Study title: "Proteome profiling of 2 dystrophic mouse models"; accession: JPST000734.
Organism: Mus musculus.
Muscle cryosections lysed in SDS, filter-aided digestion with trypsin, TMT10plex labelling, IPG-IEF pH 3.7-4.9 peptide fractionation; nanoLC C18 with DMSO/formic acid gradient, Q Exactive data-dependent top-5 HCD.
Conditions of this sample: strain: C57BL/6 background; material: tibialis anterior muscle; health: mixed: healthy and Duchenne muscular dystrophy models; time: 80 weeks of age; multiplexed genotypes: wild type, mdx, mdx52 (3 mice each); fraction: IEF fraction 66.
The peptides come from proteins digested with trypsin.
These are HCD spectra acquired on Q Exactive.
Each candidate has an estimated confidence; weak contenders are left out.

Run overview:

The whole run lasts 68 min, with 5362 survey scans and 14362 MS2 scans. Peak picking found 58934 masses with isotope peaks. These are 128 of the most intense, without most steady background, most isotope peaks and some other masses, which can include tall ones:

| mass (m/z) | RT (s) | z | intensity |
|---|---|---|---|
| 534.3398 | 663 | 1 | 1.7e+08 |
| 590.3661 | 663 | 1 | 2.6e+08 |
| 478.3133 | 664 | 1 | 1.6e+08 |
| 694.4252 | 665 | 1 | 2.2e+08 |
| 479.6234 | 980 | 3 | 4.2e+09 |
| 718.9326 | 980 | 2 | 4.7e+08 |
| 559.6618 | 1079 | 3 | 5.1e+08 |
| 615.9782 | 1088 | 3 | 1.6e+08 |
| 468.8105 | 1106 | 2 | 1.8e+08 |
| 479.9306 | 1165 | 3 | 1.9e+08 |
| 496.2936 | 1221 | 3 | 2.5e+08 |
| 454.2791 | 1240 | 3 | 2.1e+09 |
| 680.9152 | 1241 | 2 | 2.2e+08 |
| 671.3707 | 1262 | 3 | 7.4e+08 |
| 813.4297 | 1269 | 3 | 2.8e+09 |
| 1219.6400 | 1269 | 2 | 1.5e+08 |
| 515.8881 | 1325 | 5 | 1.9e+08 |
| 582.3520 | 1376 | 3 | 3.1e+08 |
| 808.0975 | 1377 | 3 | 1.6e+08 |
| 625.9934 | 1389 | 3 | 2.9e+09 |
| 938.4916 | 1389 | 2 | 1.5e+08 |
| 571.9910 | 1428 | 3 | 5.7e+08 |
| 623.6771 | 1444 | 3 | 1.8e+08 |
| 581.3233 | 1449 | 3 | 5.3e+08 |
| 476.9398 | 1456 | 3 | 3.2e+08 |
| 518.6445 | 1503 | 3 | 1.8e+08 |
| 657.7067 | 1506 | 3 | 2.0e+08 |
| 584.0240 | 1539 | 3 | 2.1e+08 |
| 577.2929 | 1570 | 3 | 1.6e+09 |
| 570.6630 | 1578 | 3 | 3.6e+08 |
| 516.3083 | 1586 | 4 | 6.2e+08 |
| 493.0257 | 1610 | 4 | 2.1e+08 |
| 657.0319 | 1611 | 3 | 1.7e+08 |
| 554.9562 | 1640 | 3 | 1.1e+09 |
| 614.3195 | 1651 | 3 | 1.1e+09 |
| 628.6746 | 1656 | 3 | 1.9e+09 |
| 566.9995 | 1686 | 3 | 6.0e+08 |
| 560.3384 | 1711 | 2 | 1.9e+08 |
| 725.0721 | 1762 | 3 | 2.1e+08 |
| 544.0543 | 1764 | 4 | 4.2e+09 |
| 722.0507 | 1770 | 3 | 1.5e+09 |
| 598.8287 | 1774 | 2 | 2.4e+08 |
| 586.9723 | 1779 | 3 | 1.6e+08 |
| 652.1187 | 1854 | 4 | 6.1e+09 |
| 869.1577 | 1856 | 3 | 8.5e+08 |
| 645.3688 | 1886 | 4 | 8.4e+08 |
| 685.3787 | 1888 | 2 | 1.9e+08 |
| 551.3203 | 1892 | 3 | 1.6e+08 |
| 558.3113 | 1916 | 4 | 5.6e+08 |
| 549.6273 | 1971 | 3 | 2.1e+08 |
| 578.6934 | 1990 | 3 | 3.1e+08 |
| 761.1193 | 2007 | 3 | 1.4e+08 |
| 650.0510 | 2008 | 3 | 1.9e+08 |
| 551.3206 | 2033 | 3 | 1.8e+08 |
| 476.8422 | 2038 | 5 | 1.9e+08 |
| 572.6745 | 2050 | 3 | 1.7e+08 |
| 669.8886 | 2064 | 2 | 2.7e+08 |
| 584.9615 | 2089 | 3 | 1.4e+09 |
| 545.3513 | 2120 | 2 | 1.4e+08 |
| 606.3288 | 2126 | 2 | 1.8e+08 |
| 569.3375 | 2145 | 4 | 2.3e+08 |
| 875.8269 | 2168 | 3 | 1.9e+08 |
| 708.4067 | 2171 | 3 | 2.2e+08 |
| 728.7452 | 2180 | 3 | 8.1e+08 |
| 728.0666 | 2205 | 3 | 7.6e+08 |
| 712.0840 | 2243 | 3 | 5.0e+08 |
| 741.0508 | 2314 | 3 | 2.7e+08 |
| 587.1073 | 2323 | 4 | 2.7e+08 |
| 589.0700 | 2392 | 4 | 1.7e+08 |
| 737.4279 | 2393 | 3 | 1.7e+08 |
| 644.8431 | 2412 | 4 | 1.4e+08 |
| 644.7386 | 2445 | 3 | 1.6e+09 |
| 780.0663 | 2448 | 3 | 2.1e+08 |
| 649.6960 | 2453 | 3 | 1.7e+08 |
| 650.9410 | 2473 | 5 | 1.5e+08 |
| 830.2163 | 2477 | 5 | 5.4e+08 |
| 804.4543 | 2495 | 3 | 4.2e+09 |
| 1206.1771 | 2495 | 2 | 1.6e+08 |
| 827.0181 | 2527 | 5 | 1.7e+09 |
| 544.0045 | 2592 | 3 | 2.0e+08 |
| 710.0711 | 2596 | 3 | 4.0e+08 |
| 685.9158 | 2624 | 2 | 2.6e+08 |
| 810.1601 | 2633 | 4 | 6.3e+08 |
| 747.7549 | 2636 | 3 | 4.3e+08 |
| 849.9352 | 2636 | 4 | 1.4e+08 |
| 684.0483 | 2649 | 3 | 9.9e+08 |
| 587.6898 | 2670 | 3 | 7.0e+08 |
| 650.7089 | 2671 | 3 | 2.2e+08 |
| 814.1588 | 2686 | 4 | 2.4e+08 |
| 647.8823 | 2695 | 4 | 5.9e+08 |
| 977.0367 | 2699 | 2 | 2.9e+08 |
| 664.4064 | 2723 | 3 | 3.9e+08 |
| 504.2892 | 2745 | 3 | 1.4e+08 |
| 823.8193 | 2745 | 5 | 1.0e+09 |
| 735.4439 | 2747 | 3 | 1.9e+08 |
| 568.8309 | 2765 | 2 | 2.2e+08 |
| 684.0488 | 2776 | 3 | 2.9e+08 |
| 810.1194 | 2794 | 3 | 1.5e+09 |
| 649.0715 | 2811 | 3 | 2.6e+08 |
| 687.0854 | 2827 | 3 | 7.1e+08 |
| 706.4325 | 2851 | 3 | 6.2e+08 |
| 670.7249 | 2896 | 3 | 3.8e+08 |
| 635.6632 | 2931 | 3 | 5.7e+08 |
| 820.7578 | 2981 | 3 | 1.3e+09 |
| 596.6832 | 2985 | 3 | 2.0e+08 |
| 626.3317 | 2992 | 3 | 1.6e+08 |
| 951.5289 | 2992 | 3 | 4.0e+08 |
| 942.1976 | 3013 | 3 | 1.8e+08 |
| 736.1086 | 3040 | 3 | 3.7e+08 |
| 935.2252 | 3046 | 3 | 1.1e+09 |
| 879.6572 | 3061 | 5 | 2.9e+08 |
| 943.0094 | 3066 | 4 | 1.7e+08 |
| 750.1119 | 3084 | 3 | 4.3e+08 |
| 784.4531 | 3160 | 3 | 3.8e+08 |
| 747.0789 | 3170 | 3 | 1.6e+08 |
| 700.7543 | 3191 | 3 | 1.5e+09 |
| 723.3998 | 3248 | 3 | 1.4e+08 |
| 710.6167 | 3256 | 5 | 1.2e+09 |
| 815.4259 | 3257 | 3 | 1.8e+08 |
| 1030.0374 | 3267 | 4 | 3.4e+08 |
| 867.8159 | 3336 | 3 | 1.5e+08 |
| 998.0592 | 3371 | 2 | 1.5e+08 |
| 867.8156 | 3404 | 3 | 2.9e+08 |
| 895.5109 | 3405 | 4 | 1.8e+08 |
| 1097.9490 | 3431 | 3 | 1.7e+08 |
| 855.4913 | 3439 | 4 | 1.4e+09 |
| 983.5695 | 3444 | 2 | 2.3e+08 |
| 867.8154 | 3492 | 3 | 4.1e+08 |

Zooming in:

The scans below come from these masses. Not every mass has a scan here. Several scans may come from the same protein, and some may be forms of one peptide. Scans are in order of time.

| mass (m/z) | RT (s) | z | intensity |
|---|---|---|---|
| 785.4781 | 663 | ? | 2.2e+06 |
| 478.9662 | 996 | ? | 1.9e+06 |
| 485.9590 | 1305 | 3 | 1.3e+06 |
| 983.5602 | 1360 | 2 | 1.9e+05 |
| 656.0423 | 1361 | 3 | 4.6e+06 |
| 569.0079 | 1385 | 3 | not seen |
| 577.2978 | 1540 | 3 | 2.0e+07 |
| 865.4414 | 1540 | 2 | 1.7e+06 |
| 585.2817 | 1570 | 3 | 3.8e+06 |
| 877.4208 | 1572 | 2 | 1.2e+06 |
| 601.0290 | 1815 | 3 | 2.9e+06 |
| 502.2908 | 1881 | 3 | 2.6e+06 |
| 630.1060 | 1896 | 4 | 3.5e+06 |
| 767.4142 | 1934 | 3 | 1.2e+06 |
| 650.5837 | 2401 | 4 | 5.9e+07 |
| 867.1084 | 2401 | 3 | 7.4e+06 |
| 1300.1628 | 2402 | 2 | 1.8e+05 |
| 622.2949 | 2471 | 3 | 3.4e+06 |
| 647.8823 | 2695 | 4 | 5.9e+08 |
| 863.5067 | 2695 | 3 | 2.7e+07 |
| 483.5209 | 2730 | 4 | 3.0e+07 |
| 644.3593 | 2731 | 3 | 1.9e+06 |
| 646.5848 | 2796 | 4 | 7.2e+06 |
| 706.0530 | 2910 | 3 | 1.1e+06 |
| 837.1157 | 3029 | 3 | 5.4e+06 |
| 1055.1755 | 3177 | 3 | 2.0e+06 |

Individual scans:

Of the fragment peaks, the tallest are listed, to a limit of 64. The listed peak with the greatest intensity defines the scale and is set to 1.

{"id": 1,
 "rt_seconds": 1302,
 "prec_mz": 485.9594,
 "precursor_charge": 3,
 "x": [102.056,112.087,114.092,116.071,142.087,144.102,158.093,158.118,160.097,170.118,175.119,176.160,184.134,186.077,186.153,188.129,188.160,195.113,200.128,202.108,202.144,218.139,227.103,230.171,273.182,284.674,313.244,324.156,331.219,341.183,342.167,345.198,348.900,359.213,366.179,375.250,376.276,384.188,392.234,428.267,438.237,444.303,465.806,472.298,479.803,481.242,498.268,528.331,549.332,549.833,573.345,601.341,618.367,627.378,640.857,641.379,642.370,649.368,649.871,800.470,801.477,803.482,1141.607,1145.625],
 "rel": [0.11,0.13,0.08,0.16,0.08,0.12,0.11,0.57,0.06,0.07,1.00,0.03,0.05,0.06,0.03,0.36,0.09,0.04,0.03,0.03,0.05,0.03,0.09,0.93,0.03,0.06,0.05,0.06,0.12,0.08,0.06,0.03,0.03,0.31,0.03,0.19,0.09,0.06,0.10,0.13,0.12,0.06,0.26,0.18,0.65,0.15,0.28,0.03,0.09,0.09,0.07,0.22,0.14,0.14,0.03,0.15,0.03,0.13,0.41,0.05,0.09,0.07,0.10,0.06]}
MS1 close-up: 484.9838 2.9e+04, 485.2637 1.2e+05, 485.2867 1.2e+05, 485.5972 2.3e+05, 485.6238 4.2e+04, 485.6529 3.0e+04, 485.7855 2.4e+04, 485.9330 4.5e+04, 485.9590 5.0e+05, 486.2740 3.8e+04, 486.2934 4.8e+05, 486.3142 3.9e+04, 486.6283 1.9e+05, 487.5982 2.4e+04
Rank 1: (tmt)-EIEK(tmt)PPER - almost certain, 99%
Fragment matches: 175.119 = y1; 230.171 = intact tag; 479.803 = b4(2+); 359.213 = b1; 498.268 = y4; 601.341 = b3; 472.298 = b2; 641.379 = b7(2+); 481.242 = y4-NH3; 428.267 = y5(2+); 112.087 = imm R-NH3; 331.219 = a1; 102.056 = imm E; 158.093 = y1-NH3; 549.833 = y7(2+) iso1; 549.332 = y7(2+); 573.345 = a3; 324.156 = internal PPE; 444.303 = a2; 384.188 = y3-NH3; 528.331 = b5(2+)

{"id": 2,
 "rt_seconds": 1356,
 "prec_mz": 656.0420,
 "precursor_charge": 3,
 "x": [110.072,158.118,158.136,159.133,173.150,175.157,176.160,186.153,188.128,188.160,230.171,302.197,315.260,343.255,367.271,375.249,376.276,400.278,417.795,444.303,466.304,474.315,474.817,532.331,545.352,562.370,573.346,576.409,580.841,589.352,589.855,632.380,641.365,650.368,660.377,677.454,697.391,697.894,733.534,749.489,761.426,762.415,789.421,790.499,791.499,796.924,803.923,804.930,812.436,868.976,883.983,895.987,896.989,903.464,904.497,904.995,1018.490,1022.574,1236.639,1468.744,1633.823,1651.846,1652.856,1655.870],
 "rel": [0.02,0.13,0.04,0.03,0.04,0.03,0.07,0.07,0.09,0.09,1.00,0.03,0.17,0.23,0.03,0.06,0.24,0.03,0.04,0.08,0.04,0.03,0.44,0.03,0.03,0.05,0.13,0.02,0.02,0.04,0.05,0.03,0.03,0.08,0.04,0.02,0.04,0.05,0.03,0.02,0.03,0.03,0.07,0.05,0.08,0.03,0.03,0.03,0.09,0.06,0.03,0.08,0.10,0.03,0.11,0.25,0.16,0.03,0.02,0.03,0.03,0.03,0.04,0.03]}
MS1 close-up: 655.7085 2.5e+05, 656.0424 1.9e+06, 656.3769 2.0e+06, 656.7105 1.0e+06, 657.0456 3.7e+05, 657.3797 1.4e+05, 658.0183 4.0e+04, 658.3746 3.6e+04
Rank 1: (tmt)-LTESENDNTK(tmt)K(tmt) - almost certain, 99%
Fragment matches: 230.171 = intact tag; 474.817 = y4(2+); 376.276 = y1; 343.255 = b1; 315.260 = a1; 1018.490 = b7; 573.346 = b3; 812.436 = y10(2+); 444.303 = b2; 650.368 = precursor-NH3(3+); 789.421 = b5; 697.894 = y8(2+) iso1; 589.855 = y6(2+) iso1; 417.795 = y3(2+); 697.391 = y8(2+); 660.377 = b4; 589.352 = y6(2+); 466.304 = y4-NH3(2+); 545.352 = a3; 903.464 = b6; 367.271 = y2(2+); 761.426 = a5; 803.923 = y10-NH3(2+); 733.534 = y2; 632.380 = a4; 532.331 = y5(2+); 580.841 = y6-NH3(2+)

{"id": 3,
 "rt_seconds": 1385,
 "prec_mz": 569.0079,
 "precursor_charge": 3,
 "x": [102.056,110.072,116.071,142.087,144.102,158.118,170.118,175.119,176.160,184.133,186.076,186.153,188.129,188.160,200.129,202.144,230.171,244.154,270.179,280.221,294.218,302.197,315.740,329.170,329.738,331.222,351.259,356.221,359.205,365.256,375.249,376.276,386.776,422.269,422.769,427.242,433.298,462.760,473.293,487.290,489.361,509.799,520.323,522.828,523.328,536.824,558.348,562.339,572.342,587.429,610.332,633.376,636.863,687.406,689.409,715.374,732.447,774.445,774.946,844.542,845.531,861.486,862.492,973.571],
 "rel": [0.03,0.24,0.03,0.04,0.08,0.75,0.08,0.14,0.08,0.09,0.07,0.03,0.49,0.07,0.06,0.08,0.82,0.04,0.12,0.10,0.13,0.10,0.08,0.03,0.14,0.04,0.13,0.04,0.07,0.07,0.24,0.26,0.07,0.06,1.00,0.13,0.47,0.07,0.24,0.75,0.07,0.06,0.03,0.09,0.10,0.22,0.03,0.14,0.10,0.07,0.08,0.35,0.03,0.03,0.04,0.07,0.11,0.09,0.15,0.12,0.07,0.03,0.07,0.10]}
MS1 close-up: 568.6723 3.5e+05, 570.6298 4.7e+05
Rank 1: (tmt)-K(tmt)AADEVAEGK(tmt) - almost certain, 99%
Fragment matches: 422.769 = b4(2+); 230.171 = intact tag; 487.290 = b5(2+); 433.298 = y2; 633.376 = y4; 376.276 = y1; 536.824 = b6(2+); 562.339 = y3; 329.738 = b2(2+); 294.218 = b1(2+); 732.447 = y5; 572.342 = b7(2+); 973.571 = b5; 587.429 = b1; 365.256 = b3(2+); 102.056 = imm E; 861.486 = y6; 636.863 = b8(2+)

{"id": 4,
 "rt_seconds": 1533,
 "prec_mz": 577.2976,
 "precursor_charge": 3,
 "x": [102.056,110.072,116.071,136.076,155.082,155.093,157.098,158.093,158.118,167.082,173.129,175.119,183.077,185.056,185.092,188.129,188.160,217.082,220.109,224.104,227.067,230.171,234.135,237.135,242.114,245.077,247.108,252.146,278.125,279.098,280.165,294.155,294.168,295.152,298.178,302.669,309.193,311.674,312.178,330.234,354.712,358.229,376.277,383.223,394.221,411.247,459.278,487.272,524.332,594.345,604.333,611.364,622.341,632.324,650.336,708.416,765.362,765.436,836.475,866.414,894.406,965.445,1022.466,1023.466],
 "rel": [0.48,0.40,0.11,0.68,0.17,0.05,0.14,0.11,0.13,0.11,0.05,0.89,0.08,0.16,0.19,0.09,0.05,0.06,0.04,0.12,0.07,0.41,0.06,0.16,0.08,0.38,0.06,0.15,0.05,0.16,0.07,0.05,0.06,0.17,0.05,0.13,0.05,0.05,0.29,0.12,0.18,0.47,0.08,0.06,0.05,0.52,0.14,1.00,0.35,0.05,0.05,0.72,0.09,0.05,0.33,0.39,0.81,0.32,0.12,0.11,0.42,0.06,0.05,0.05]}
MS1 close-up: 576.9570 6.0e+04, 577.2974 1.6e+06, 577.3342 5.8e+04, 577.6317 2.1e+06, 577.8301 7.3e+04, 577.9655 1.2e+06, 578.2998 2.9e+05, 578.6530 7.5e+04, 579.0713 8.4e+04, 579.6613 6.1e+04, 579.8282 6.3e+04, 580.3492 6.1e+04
Rank 1: (tmt)-QEYDEAGPSIVHR - almost certain, 99%
Fragment matches: 487.272 = b2; 175.119 = y1; 765.362 = b4; 611.364 = y5; 136.076 = imm Y; 411.247 = y3; 102.056 = imm E; 358.229 = b1; 894.406 = b5; 230.171 = intact tag; 110.072 = imm H; 708.416 = y6; 245.077 = internal DE; 524.332 = y4; 650.336 = b3; 765.436 = y7; 312.178 = y2; 185.092 = internal PS; 354.712 = y6(2+); 155.082 = internal GP; 295.152 = y2-NH3; 279.098 = internal YD; 237.135 = internal VH; 157.098 = internal PS-CO; 459.278 = a2; 224.104 = internal GPS-H2O; 836.475 = y8; 330.234 = a1; 158.093 = y1-NH3; 167.082 = internal PS-H2O; 866.414 = a5; 622.341 = a3; 242.114 = internal GPS; 280.165 = internal PSI-H2O; 227.067 = internal DE-H2O; 965.445 = b6; 294.168 = y2-H2O; 217.082 = internal DE-CO; 383.223 = y7(2+); 1023.466 = b7 iso1; 394.221 = y3-NH3; 298.178 = internal PSI; 632.324 = b3-H2O; 1022.466 = b7

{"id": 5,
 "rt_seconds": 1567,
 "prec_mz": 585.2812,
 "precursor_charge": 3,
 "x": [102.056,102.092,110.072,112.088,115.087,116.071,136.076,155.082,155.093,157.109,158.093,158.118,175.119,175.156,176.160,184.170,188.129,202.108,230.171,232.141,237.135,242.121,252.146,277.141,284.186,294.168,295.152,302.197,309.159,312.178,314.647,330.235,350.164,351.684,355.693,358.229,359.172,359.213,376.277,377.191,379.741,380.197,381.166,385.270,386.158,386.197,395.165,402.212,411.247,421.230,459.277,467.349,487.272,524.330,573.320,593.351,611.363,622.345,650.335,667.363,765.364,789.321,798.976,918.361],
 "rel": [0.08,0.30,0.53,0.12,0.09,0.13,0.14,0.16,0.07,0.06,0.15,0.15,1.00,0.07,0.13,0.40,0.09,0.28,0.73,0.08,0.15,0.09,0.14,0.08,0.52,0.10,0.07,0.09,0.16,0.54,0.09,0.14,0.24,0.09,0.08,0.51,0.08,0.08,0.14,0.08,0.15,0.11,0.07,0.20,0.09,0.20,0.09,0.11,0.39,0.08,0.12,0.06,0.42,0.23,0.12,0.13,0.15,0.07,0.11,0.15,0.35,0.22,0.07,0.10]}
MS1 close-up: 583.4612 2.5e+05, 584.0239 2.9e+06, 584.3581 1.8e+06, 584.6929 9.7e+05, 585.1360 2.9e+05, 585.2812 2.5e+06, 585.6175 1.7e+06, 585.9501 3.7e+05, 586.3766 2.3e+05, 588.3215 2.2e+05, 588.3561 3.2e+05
Against scan 4, this peptide measures about 23.95 Da heavier. Shared peaks include scan 4's b1, b2, b3, y1, y2, y3, y4 and y5. Shifted by that mass: that scan's b4 to 789.321, b5 to 918.361.
Rank 1: (tmt)-QEYDEAGPSIVHR with an aluminium ion in place of three protons (+23.958 Da) (unlocalised) - highly likely, 90%
Fragment matches: 175.119 = y1; 230.171 = intact tag; 312.178 = y2; 110.072 = imm H; 358.229 = b1; 487.272 = b2; 411.247 = y3; 524.330 = y4; 789.321 = b4; 155.082 = internal GP; 158.093 = y1-NH3; 611.363 = y5; 237.135 = internal VH; 136.076 = imm Y; 330.235 = a1; 593.351 = y5-H2O; 459.277 = a2; 112.088 = imm R-NH3; 650.335 = b3; 918.361 = b5; 294.168 = y2-H2O; 102.056 = imm E; 295.152 = y2-NH3; 622.345 = a3; 157.109 = y1-H2O

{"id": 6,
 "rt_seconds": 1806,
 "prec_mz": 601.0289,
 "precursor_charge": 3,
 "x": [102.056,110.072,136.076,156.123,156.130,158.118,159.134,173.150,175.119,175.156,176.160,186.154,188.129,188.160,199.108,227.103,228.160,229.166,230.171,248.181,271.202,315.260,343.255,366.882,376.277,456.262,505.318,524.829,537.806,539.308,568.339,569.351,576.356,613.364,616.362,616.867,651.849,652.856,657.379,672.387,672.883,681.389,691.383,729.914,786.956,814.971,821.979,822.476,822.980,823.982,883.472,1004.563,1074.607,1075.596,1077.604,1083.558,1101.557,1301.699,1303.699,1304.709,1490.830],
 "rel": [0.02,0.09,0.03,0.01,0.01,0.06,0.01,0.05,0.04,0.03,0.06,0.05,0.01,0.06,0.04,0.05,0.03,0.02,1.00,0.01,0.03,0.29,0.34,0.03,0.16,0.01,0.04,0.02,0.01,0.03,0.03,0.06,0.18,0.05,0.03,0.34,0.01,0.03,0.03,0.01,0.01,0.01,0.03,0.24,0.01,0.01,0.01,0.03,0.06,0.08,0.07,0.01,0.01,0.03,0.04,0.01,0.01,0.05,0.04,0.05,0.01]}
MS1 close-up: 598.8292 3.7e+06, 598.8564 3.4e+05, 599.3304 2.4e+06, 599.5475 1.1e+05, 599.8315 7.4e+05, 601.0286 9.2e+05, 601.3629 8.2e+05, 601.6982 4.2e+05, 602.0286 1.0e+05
Rank 1: (tmt)-LPEPSK(tmt)N(deam)AEK(tmt) - almost certain, 99%
Fragment matches: 230.171 = intact tag; 616.867 = y7(2+); 343.255 = b1; 315.260 = a1; 729.914 = y9(2+); 576.356 = y3; 376.277 = y1; 883.472 = internal PEPSK(tmt)N(deam); 569.351 = b3; 613.364 = b7(2+); 227.103 = internal PE; 199.108 = internal PE-CO; 505.318 = y2; 568.339 = y6(2+); 691.383 = y4; 657.379 = internal PSK(tmt)N(deam); 102.056 = imm E; 524.829 = y5(2+); 681.389 = y8(2+); 672.883 = y8-H2O(2+) iso1; 672.387 = y8-H2O(2+)

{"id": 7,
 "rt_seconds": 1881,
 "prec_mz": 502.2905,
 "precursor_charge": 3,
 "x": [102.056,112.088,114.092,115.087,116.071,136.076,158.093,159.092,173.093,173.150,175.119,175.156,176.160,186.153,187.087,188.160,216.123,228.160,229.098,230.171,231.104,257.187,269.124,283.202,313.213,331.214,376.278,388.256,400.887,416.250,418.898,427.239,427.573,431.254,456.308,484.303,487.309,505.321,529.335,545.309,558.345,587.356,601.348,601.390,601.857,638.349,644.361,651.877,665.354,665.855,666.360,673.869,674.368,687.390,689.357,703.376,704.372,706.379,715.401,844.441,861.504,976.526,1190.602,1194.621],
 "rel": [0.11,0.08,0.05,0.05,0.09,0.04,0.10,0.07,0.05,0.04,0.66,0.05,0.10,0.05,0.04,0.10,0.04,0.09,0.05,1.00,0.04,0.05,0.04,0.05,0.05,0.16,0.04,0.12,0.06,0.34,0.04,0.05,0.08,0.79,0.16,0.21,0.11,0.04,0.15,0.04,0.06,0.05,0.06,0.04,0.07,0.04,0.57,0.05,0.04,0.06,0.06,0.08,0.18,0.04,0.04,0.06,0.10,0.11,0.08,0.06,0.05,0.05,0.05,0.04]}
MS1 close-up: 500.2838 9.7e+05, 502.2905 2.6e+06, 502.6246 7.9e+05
Rank 1: (tmt)-WIDAEK(tmt)ER - almost certain, 99%
Fragment matches: 230.171 = intact tag; 431.254 = y5(2+); 175.119 = y1; 644.361 = b3; 416.250 = b1; 331.214 = y3(2+); 529.335 = b2; 388.256 = a1; 102.056 = imm E; 487.309 = internal EK(tmt); 158.093 = y1-NH3; 715.401 = b4; 112.088 = imm R-NH3; 159.092 = imm W; 844.441 = b5; 558.345 = internal AEK(tmt); 976.526 = y6; 861.504 = y5; 687.390 = internal AEK(tmt)E; 545.309 = y7(2+)

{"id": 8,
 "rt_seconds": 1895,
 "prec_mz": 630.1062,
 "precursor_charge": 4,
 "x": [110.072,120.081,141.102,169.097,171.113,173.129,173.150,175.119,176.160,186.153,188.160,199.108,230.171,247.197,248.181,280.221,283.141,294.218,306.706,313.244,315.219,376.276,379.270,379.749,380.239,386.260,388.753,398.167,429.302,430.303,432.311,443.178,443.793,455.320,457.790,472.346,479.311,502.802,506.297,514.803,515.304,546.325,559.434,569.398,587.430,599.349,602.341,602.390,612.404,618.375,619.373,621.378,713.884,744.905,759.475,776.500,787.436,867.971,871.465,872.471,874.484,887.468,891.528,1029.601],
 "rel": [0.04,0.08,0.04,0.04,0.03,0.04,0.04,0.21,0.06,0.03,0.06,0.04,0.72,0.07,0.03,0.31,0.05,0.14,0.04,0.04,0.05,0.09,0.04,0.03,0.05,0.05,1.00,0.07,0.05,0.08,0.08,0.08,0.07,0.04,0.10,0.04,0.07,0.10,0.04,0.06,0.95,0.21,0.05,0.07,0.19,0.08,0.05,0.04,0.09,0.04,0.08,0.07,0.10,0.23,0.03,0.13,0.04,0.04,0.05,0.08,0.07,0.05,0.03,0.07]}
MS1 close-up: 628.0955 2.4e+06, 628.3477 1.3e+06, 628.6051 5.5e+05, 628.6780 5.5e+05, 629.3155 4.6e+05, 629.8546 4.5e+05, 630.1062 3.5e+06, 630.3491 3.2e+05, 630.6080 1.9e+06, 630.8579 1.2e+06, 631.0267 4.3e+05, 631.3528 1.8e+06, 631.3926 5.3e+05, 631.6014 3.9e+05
Rank 1: (tmt)-K(tmt)PTEDPANDTVDFPK(tmt)R - almost certain, 99%
Fragment matches: 388.753 = y4(2+); 515.304 = b5(2+); 230.171 = intact tag; 744.905 = y11(2+); 175.119 = y1; 546.325 = y7(2+); 587.430 = b1; 294.218 = b1(2+); 776.500 = y4; 713.884 = b9(2+); 457.790 = b4(2+); 612.404 = y3-NH3; 120.081 = imm F; 599.349 = b7(2+); 443.178 = internal PTED; 398.167 = internal DPAN; 1029.601 = b5; 559.434 = a1; 315.219 = y3(2+); 380.239 = y4-NH3(2+); 283.141 = internal PAN; 306.706 = y3-NH3(2+); 169.097 = internal PA; 455.320 = internal PK(tmt); 602.390 = internal FPK(tmt); 506.297 = b5-H2O(2+); 199.108 = internal PT; 141.102 = internal PA-CO; 759.475 = y4-NH3; 891.528 = y5; 171.113 = internal PT-CO

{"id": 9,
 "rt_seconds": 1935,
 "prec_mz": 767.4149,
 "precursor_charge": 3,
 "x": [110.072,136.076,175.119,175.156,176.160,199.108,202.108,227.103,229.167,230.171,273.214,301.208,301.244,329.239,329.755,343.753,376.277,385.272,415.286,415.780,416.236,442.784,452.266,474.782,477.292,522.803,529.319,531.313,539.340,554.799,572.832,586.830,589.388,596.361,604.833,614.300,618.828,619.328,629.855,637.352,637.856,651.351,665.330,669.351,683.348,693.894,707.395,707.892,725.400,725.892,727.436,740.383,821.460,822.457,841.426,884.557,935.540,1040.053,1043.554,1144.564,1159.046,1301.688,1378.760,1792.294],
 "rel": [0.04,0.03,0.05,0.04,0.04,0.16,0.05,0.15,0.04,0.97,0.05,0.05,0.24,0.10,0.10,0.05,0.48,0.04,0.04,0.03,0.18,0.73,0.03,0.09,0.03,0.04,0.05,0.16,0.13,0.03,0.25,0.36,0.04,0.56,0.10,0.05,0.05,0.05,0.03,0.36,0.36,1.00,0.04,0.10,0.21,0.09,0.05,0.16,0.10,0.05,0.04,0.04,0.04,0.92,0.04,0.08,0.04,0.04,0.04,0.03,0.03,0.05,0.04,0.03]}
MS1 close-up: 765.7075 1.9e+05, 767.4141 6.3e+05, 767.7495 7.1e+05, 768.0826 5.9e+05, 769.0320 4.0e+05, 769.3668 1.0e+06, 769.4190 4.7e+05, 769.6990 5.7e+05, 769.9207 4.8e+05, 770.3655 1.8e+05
Rank 1: (tmt)-VK(tmt)M(ox)DC(cam)QEIPEGYK(tmt) - almost certain, 99%
Fragment matches: 230.171 = intact tag; 822.457 = y5; 596.361 = y3; 376.277 = y1; 301.244 = a1; 683.348 = b7(2+); 539.340 = y2; 725.400 = y4; 329.239 = b1; 474.782 = b4(2+); 884.557 = b4-CH4SO; 619.328 = b6(2+) iso1; 343.753 = b2(2+); 707.395 = y4-H2O; 1301.688 = b7-CH4SO; 618.828 = b6(2+); 935.540 = y6; 554.799 = b5(2+); 136.076 = imm Y

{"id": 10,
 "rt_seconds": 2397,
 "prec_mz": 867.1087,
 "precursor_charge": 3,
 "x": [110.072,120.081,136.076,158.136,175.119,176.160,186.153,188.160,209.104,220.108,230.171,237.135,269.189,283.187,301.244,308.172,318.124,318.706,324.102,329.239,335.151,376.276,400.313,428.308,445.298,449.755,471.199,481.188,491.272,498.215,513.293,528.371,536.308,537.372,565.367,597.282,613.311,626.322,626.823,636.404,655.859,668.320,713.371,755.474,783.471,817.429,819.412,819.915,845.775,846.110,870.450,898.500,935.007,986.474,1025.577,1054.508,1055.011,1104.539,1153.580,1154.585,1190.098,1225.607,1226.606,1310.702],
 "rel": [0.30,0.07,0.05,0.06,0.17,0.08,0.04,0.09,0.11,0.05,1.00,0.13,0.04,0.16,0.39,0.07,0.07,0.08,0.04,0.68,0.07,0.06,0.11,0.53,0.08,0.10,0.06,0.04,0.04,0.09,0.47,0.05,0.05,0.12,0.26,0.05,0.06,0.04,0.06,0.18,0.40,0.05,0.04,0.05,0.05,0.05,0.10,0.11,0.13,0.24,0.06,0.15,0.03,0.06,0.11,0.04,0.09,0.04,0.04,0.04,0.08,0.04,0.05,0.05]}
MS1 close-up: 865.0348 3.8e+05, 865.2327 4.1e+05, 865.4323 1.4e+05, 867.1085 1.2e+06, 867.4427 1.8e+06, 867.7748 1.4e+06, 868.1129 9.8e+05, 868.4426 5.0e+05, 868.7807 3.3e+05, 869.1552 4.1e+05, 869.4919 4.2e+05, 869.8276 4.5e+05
Rank 1: (tmt)-VVHAFDM(ox)EDLGDK(tmt)AVYC(cam)R - almost certain, 99%
Fragment matches: 230.171 = intact tag; 329.239 = b1; 428.308 = b2; 513.293 = y6(2+); 655.859 = y9(2+); 301.244 = a1; 110.072 = imm H; 565.367 = b3; 846.110 = precursor-CH4SO(3+) iso1; 636.404 = b4; 175.119 = y1; 283.187 = b3(2+); 898.500 = b6; 237.135 = internal VH; 845.775 = precursor-CH4SO(3+); 537.372 = a3; 1025.577 = y6; 400.313 = a2; 209.104 = internal HA; 449.755 = b6(2+); 498.215 = y3; 318.706 = b4(2+); 308.172 = internal VHA; 318.124 = y2-NH3; 120.081 = imm F; 335.151 = y2; 471.199 = internal HAFD; 1226.606 = b9-CH4SO iso1; 597.282 = y4; 136.076 = imm Y; 668.320 = y5; 528.371 = internal K(tmt)AV; 783.471 = b5; 1310.702 = y9; 755.474 = a5; 713.371 = y10(2+); 324.102 = internal YC(cam); 1225.607 = b9-CH4SO; 481.188 = y3-NH3

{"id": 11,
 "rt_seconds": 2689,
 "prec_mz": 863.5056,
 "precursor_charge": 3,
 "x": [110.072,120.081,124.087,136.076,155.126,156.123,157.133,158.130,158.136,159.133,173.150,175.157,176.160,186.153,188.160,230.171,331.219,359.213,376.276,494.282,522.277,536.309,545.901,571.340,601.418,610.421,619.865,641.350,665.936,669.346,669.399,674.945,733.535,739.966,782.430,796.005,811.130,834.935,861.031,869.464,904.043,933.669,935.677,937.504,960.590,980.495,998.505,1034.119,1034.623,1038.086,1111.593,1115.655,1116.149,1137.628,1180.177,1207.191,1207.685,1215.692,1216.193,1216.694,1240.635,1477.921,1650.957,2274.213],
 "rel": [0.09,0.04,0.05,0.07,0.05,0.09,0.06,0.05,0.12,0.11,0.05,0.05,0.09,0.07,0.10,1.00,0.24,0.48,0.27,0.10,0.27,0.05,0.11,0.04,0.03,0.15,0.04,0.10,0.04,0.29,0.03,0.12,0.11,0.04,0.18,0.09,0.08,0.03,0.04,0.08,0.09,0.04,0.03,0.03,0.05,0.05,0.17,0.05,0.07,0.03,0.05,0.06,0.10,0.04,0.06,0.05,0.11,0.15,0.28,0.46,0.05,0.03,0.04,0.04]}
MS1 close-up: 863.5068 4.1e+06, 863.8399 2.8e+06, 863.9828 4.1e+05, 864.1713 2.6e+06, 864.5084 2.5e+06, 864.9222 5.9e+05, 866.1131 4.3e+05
Rank 1: (tmt)-EYFLSEIEEEK(tmt)K(tmt)K(tmt) - almost certain, 99%
Fragment matches: 230.171 = intact tag; 359.213 = b1; 669.346 = b3; 376.276 = y1; 522.277 = b2; 331.219 = a1; 782.430 = b4; 998.505 = b6; 610.421 = y4(2+); 674.945 = y5(2+); 545.901 = y3(2+); 733.535 = y2; 641.350 = a3; 494.282 = a2; 1116.149 = y12(2+) iso1; 904.043 = y9(2+); 796.005 = y7(2+); 869.464 = b5; 1034.623 = y11(2+) iso1; 136.076 = imm Y; 1115.655 = y12(2+); 960.590 = y10(2+); 1111.593 = b7; 1240.635 = b8; 980.495 = b6-H2O; 1034.119 = y11(2+); 120.081 = imm F; 665.936 = y5-H2O(2+); 601.418 = y4-H2O(2+); 1477.921 = y6

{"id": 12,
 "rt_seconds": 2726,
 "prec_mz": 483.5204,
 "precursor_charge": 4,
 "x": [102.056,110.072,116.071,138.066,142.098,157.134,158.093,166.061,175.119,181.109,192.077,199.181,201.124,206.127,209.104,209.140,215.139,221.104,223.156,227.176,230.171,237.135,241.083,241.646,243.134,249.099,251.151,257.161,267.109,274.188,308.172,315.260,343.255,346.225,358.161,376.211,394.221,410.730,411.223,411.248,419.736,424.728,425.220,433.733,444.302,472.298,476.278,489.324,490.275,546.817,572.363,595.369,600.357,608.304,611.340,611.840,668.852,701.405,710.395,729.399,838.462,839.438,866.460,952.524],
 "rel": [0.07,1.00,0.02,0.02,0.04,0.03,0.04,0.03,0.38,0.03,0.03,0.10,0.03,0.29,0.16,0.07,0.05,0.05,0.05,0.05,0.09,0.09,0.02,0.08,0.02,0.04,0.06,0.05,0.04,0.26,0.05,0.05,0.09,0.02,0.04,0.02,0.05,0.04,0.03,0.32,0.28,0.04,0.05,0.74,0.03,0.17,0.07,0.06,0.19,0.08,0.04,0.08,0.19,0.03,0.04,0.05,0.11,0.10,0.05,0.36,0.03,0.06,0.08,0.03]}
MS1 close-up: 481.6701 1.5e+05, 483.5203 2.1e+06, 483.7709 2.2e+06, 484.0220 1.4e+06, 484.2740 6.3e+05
Rank 1: (tmt)-LEQEHLLEDIAHVR - almost certain, 99%
Fragment matches: 110.072 = imm H; 433.733 = b5(2+); 175.119 = y1; 729.399 = b4; 411.248 = y3; 206.127 = y3(2+); 274.188 = y2; 490.275 = b6(2+); 600.357 = b3; 472.298 = b2; 209.104 = internal AH; 668.852 = b9(2+); 199.181 = internal LL-CO; 701.405 = a4; 237.135 = internal HV; 343.255 = b1; 230.171 = intact tag; 595.369 = y5; 241.646 = y4(2+); 866.460 = b5; 546.817 = b7(2+); 209.140 = internal HV-CO; 102.056 = imm E; 251.151 = internal HL; 839.438 = y7; 710.395 = y6; 394.221 = y3-NH3; 611.840 = b8(2+) iso1; 308.172 = internal AHV; 257.161 = y2-NH3; 315.260 = a1; 227.176 = internal LL; 215.139 = internal LE-CO; 223.156 = internal HL-CO; 425.220 = b5-NH3(2+); 424.728 = b5-H2O(2+); 611.340 = b8(2+); 358.161 = internal LED; 249.099 = internal EH-H2O; 158.093 = y1-NH3; 572.363 = a3; 267.109 = internal EH; 444.302 = a2; 952.524 = y8; 181.109 = internal AH-CO; 838.462 = a5; 243.134 = internal LE

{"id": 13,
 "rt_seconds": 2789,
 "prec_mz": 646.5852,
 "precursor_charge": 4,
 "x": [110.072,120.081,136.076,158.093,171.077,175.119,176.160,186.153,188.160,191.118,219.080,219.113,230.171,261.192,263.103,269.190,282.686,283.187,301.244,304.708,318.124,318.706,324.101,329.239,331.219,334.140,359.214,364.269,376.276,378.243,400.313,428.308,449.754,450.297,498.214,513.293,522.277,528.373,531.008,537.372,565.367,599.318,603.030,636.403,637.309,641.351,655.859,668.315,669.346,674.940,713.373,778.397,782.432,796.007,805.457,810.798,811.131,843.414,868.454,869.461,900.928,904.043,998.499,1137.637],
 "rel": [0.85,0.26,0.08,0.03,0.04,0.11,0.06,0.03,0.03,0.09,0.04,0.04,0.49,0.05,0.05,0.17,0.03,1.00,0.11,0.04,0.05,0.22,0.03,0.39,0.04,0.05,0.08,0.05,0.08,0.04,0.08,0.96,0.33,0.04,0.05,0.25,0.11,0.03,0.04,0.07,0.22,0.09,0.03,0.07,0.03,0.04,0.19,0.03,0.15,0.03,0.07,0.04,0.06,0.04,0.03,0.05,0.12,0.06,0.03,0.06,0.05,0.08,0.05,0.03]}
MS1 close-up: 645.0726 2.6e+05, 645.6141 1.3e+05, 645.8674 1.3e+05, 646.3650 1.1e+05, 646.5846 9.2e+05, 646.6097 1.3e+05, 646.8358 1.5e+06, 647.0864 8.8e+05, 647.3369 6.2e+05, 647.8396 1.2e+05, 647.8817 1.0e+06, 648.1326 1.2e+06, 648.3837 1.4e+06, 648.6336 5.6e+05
Relative to scan 10, the neutral mass is about 15.99 Da lighter. The peaks in common include scan 10's b4(2+), b6(2+), y1, y3, y5, y6(2+), y9(2+) and y10(2+).
Rank 1: (tmt)-VVHAFDMEDLGDK(tmt)AVYC(cam)R - almost certain, 99%
Fragment matches: 283.187 = b3(2+); 428.308 = b2; 110.072 = imm H; 230.171 = intact tag; 329.239 = b1; 449.754 = b6(2+); 120.081 = imm F; 513.293 = y6(2+); 565.367 = b3; 318.706 = b4(2+); 655.859 = y9(2+); 175.119 = y1; 301.244 = a1; 191.118 = internal AF-CO; 599.318 = y8(2+); 136.076 = imm Y; 400.313 = a2; 537.372 = a3; 713.373 = y10(2+); 636.403 = b4; 843.414 = y12(2+); 263.103 = internal FD; 318.124 = y2-NH3; 334.140 = internal AFD; 900.928 = y13(2+); 498.214 = y3; 219.113 = internal AF; 158.093 = y1-NH3; 637.309 = b9(2+); 668.315 = y5; 324.101 = internal YC(cam); 528.373 = internal K(tmt)AV

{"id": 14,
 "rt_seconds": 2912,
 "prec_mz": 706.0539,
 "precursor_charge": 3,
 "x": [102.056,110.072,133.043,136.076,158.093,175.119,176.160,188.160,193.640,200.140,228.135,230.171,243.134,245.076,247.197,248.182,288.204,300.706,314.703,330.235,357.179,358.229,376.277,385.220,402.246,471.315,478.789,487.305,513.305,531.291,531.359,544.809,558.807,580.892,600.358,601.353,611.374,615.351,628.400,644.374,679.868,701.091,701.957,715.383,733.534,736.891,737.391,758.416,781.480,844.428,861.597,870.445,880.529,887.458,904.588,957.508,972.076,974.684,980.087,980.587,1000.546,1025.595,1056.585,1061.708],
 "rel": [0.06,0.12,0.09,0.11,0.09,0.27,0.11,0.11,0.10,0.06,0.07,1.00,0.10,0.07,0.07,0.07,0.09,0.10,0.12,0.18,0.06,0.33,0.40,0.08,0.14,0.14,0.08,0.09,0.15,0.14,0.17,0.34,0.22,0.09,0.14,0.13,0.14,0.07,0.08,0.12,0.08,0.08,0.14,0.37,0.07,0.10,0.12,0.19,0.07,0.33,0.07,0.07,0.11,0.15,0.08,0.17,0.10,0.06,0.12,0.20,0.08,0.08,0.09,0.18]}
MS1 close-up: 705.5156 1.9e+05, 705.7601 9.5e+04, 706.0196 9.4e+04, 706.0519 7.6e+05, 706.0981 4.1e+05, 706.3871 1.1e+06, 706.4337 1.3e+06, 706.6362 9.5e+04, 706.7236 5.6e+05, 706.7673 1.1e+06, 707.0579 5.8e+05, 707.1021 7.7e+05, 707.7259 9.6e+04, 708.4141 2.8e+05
Rank 1: (tmt)-RLELGTGC(cam)LENLENLR - almost certain, 99%
Fragment matches: 230.171 = intact tag; 175.119 = y1; 558.807 = b8(2+); 758.416 = y6; 887.458 = y7; 402.246 = y3; 611.374 = b3-NH3; 531.291 = y4; 644.374 = y5; 314.703 = b3(2+); 737.391 = b11(2+) iso1; 736.891 = b11(2+); 193.640 = b1(2+); 133.043 = imm C(cam); 288.204 = y2; 158.093 = y1-NH3; 679.868 = b10(2+); 478.789 = b7(2+); 1000.546 = y8; 628.400 = b3; 385.220 = y3-NH3; 615.351 = b9(2+); 781.480 = b5-NH3; 357.179 = internal LEN; 102.056 = imm E

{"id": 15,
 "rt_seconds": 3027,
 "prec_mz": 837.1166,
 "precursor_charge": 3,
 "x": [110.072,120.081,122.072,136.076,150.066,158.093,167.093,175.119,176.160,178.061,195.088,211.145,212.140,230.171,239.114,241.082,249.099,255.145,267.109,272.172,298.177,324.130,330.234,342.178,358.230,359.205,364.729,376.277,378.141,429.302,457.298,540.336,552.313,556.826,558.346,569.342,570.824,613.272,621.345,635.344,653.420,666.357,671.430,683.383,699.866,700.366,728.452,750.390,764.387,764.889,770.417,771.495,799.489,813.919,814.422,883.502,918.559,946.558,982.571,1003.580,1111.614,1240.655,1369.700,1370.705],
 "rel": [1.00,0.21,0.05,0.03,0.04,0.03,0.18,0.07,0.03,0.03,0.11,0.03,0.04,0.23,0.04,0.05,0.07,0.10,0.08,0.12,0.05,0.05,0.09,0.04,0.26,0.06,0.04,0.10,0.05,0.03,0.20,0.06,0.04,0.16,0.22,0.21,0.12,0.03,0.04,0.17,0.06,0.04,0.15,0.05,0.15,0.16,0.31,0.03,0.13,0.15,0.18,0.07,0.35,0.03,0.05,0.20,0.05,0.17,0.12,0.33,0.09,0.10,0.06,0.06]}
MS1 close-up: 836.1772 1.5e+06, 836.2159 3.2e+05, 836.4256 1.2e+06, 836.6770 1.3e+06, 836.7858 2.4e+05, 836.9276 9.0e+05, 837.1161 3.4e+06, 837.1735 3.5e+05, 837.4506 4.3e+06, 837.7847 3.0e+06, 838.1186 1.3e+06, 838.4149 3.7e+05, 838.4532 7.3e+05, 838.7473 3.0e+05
Rank 1: (tmt)-QVTLGAFGHEEEVISNPLSPR - almost certain, 99%
Fragment matches: 110.072 = imm H; 799.489 = b6; 1003.580 = b8; 728.452 = b5; 358.230 = b1; 230.171 = intact tag; 558.346 = b3; 569.342 = y5; 120.081 = imm F; 883.502 = y8; 457.298 = b2; 770.417 = y7; 167.093 = internal GH-CO; 635.344 = b10(2+); 946.558 = b7; 700.366 = b11(2+) iso1; 764.889 = b12(2+) iso1; 671.430 = b4; 699.866 = b11(2+); 764.387 = b12(2+); 570.824 = b9(2+); 272.172 = y2; 982.571 = y9; 195.088 = internal GH; 1240.655 = y11; 255.145 = y2-NH3; 330.234 = a1; 1111.614 = y10; 267.109 = internal HE; 175.119 = y1; 249.099 = internal HE-H2O; 771.495 = a6; 653.420 = b4-H2O; 1370.705 = y12 iso1; 540.336 = b3-H2O; 359.205 = y3; 1369.700 = y12; 324.130 = internal GHE; 683.383 = y6; 918.559 = a7; 814.422 = b13(2+) iso1; 298.177 = internal PLS; 239.114 = internal HE-CO; 552.313 = y5-NH3; 342.178 = y3-NH3; 666.357 = y6-NH3; 429.302 = a2; 813.919 = b13(2+); 211.145 = internal PL; 158.093 = y1-NH3

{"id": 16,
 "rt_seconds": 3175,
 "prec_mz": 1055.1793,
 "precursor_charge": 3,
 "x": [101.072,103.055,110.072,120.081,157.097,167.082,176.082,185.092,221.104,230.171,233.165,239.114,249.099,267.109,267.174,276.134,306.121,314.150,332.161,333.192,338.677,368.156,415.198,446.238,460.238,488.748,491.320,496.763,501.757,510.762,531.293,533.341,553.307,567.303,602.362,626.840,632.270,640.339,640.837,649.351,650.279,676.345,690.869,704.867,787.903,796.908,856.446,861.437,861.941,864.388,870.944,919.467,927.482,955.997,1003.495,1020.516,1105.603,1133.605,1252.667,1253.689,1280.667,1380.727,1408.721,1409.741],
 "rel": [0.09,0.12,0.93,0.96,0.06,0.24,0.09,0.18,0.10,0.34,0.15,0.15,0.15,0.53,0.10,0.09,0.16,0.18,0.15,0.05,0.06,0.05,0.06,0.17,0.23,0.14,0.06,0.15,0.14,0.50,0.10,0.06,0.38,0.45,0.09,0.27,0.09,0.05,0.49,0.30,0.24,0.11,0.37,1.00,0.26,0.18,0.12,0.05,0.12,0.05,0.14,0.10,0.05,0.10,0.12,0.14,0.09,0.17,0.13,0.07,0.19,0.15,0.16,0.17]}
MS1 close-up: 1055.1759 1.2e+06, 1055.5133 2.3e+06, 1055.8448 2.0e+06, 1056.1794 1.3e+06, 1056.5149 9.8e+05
Rank 1: (tmt)-FRC(cam)PETLFQPSFIGM(ox)ESAGIHETTY - highly likely, 90%
Fragment matches: 704.867 = b9(2+); 120.081 = imm F; 110.072 = imm H; 267.109 = internal HE; 510.762 = b6(2+); 640.837 = b8(2+); 567.303 = b7(2+); 230.171 = intact tag; 787.903 = b11-H2O(2+); 167.082 = internal PS-H2O; 650.279 = y5; 460.238 = b5(2+); 1280.667 = b8; 796.908 = b11(2+); 185.092 = internal PS; 314.150 = internal PSF-H2O; 1133.605 = b7; 1408.721 = b9; 1380.727 = a9; 249.099 = internal HE-H2O; 239.114 = internal HE-CO; 332.161 = internal PSF; 501.757 = b6-H2O(2+); 1020.516 = b6; 1252.667 = a8; 1003.495 = b6-NH3; 676.345 = b3-NH3; 919.467 = b5; 267.174 = b2(2+); 101.072 = imm Q; 1105.603 = a7; 276.134 = internal FQ; 632.270 = y5-H2O; 338.677 = b3-NH3(2+); 157.097 = internal PS-CO; 533.341 = b2; 861.437 = b12-H2O(2+); 368.156 = internal HET

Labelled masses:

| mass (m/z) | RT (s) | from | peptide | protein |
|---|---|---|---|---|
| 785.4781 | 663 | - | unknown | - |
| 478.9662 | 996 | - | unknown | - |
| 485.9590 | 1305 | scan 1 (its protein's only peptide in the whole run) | (tmt)-EIEK(tmt)PPER | Zmym3 (rests on one peptide) |
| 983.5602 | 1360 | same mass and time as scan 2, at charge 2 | (tmt)-LTESENDNTK(tmt)K(tmt) | Pdlim5 |
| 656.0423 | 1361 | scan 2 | (tmt)-LTESENDNTK(tmt)K(tmt) | Pdlim5 |
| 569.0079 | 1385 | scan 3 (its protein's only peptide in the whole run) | (tmt)-K(tmt)AADEVAEGK(tmt) | Fh (rests on one peptide) |
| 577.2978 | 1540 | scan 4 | (tmt)-QEYDEAGPSIVHR | Acta1 (or a close relative) |
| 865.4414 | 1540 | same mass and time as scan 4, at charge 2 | (tmt)-QEYDEAGPSIVHR | Acta1 (or a close relative) |
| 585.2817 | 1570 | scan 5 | (tmt)-QEYDEAGPSIVHR with an aluminium ion in place of three protons (+23.958 Da) (unlocalised) | Acta1 (or a close relative) |
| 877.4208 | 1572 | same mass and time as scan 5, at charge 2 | (tmt)-QEYDEAGPSIVHR plus an aluminium ion in place of three protons (+23.958 Da), site not determined | Acta1 (or a close relative) |
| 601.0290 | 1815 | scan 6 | (tmt)-LPEPSK(tmt)N(deam)AEK(tmt) | Klhl41 |
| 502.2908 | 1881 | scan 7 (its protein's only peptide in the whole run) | (tmt)-WIDAEK(tmt)ER | Spg7 (rests on one peptide) |
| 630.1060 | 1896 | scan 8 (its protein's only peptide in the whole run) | (tmt)-K(tmt)PTEDPANDTVDFPK(tmt)R | Ctnnd1 (rests on one peptide) |
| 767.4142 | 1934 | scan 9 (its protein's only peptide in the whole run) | (tmt)-VK(tmt)M(ox)DC(cam)QEIPEGYK(tmt) | Flnb (rests on one peptide) |
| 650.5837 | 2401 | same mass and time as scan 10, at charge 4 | (tmt)-VVHAFDM(ox)EDLGDK(tmt)AVYC(cam)R | Cisd1 |
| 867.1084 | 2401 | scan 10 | (tmt)-VVHAFDM(ox)EDLGDK(tmt)AVYC(cam)R | Cisd1 |
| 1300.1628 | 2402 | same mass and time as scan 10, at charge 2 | (tmt)-VVHAFDM(ox)EDLGDK(tmt)AVYC(cam)R | Cisd1 |
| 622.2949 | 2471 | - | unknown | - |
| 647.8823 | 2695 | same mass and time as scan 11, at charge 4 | (tmt)-EYFLSEIEEEK(tmt)K(tmt)K(tmt) | Klhl41 |
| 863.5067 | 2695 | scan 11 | (tmt)-EYFLSEIEEEK(tmt)K(tmt)K(tmt) | Klhl41 |
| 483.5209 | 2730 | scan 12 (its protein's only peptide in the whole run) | (tmt)-LEQEHLLEDIAHVR | Nefh (rests on one peptide) |
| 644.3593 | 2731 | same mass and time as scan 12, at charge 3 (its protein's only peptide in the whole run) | (tmt)-LEQEHLLEDIAHVR | Nefh (rests on one peptide) |
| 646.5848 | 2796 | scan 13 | (tmt)-VVHAFDMEDLGDK(tmt)AVYC(cam)R | Cisd1 |
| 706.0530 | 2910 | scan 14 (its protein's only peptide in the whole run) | (tmt)-RLELGTGC(cam)LENLENLR | Cd180 (rests on one peptide) |
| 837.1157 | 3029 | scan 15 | (tmt)-QVTLGAFGHEEEVISNPLSPR | Phkb |
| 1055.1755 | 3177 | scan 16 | (tmt)-FRC(cam)PETLFQPSFIGM(ox)ESAGIHETTY | Acta1 (or a close relative) |

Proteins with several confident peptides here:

- Scans 4, 5 and 16: 2 peptides of Actin, alpha skeletal muscle (Acta1, P68134). These scans cover residues 257-281 and 362-374 of its 377 residues. Each could also come from a close relative.
- Scans 6 and 11: 2 peptides of Kelch-like protein 41 (Klhl41, A2AUC9). These scans cover residues 60-72 and 263-272 of its 606 residues.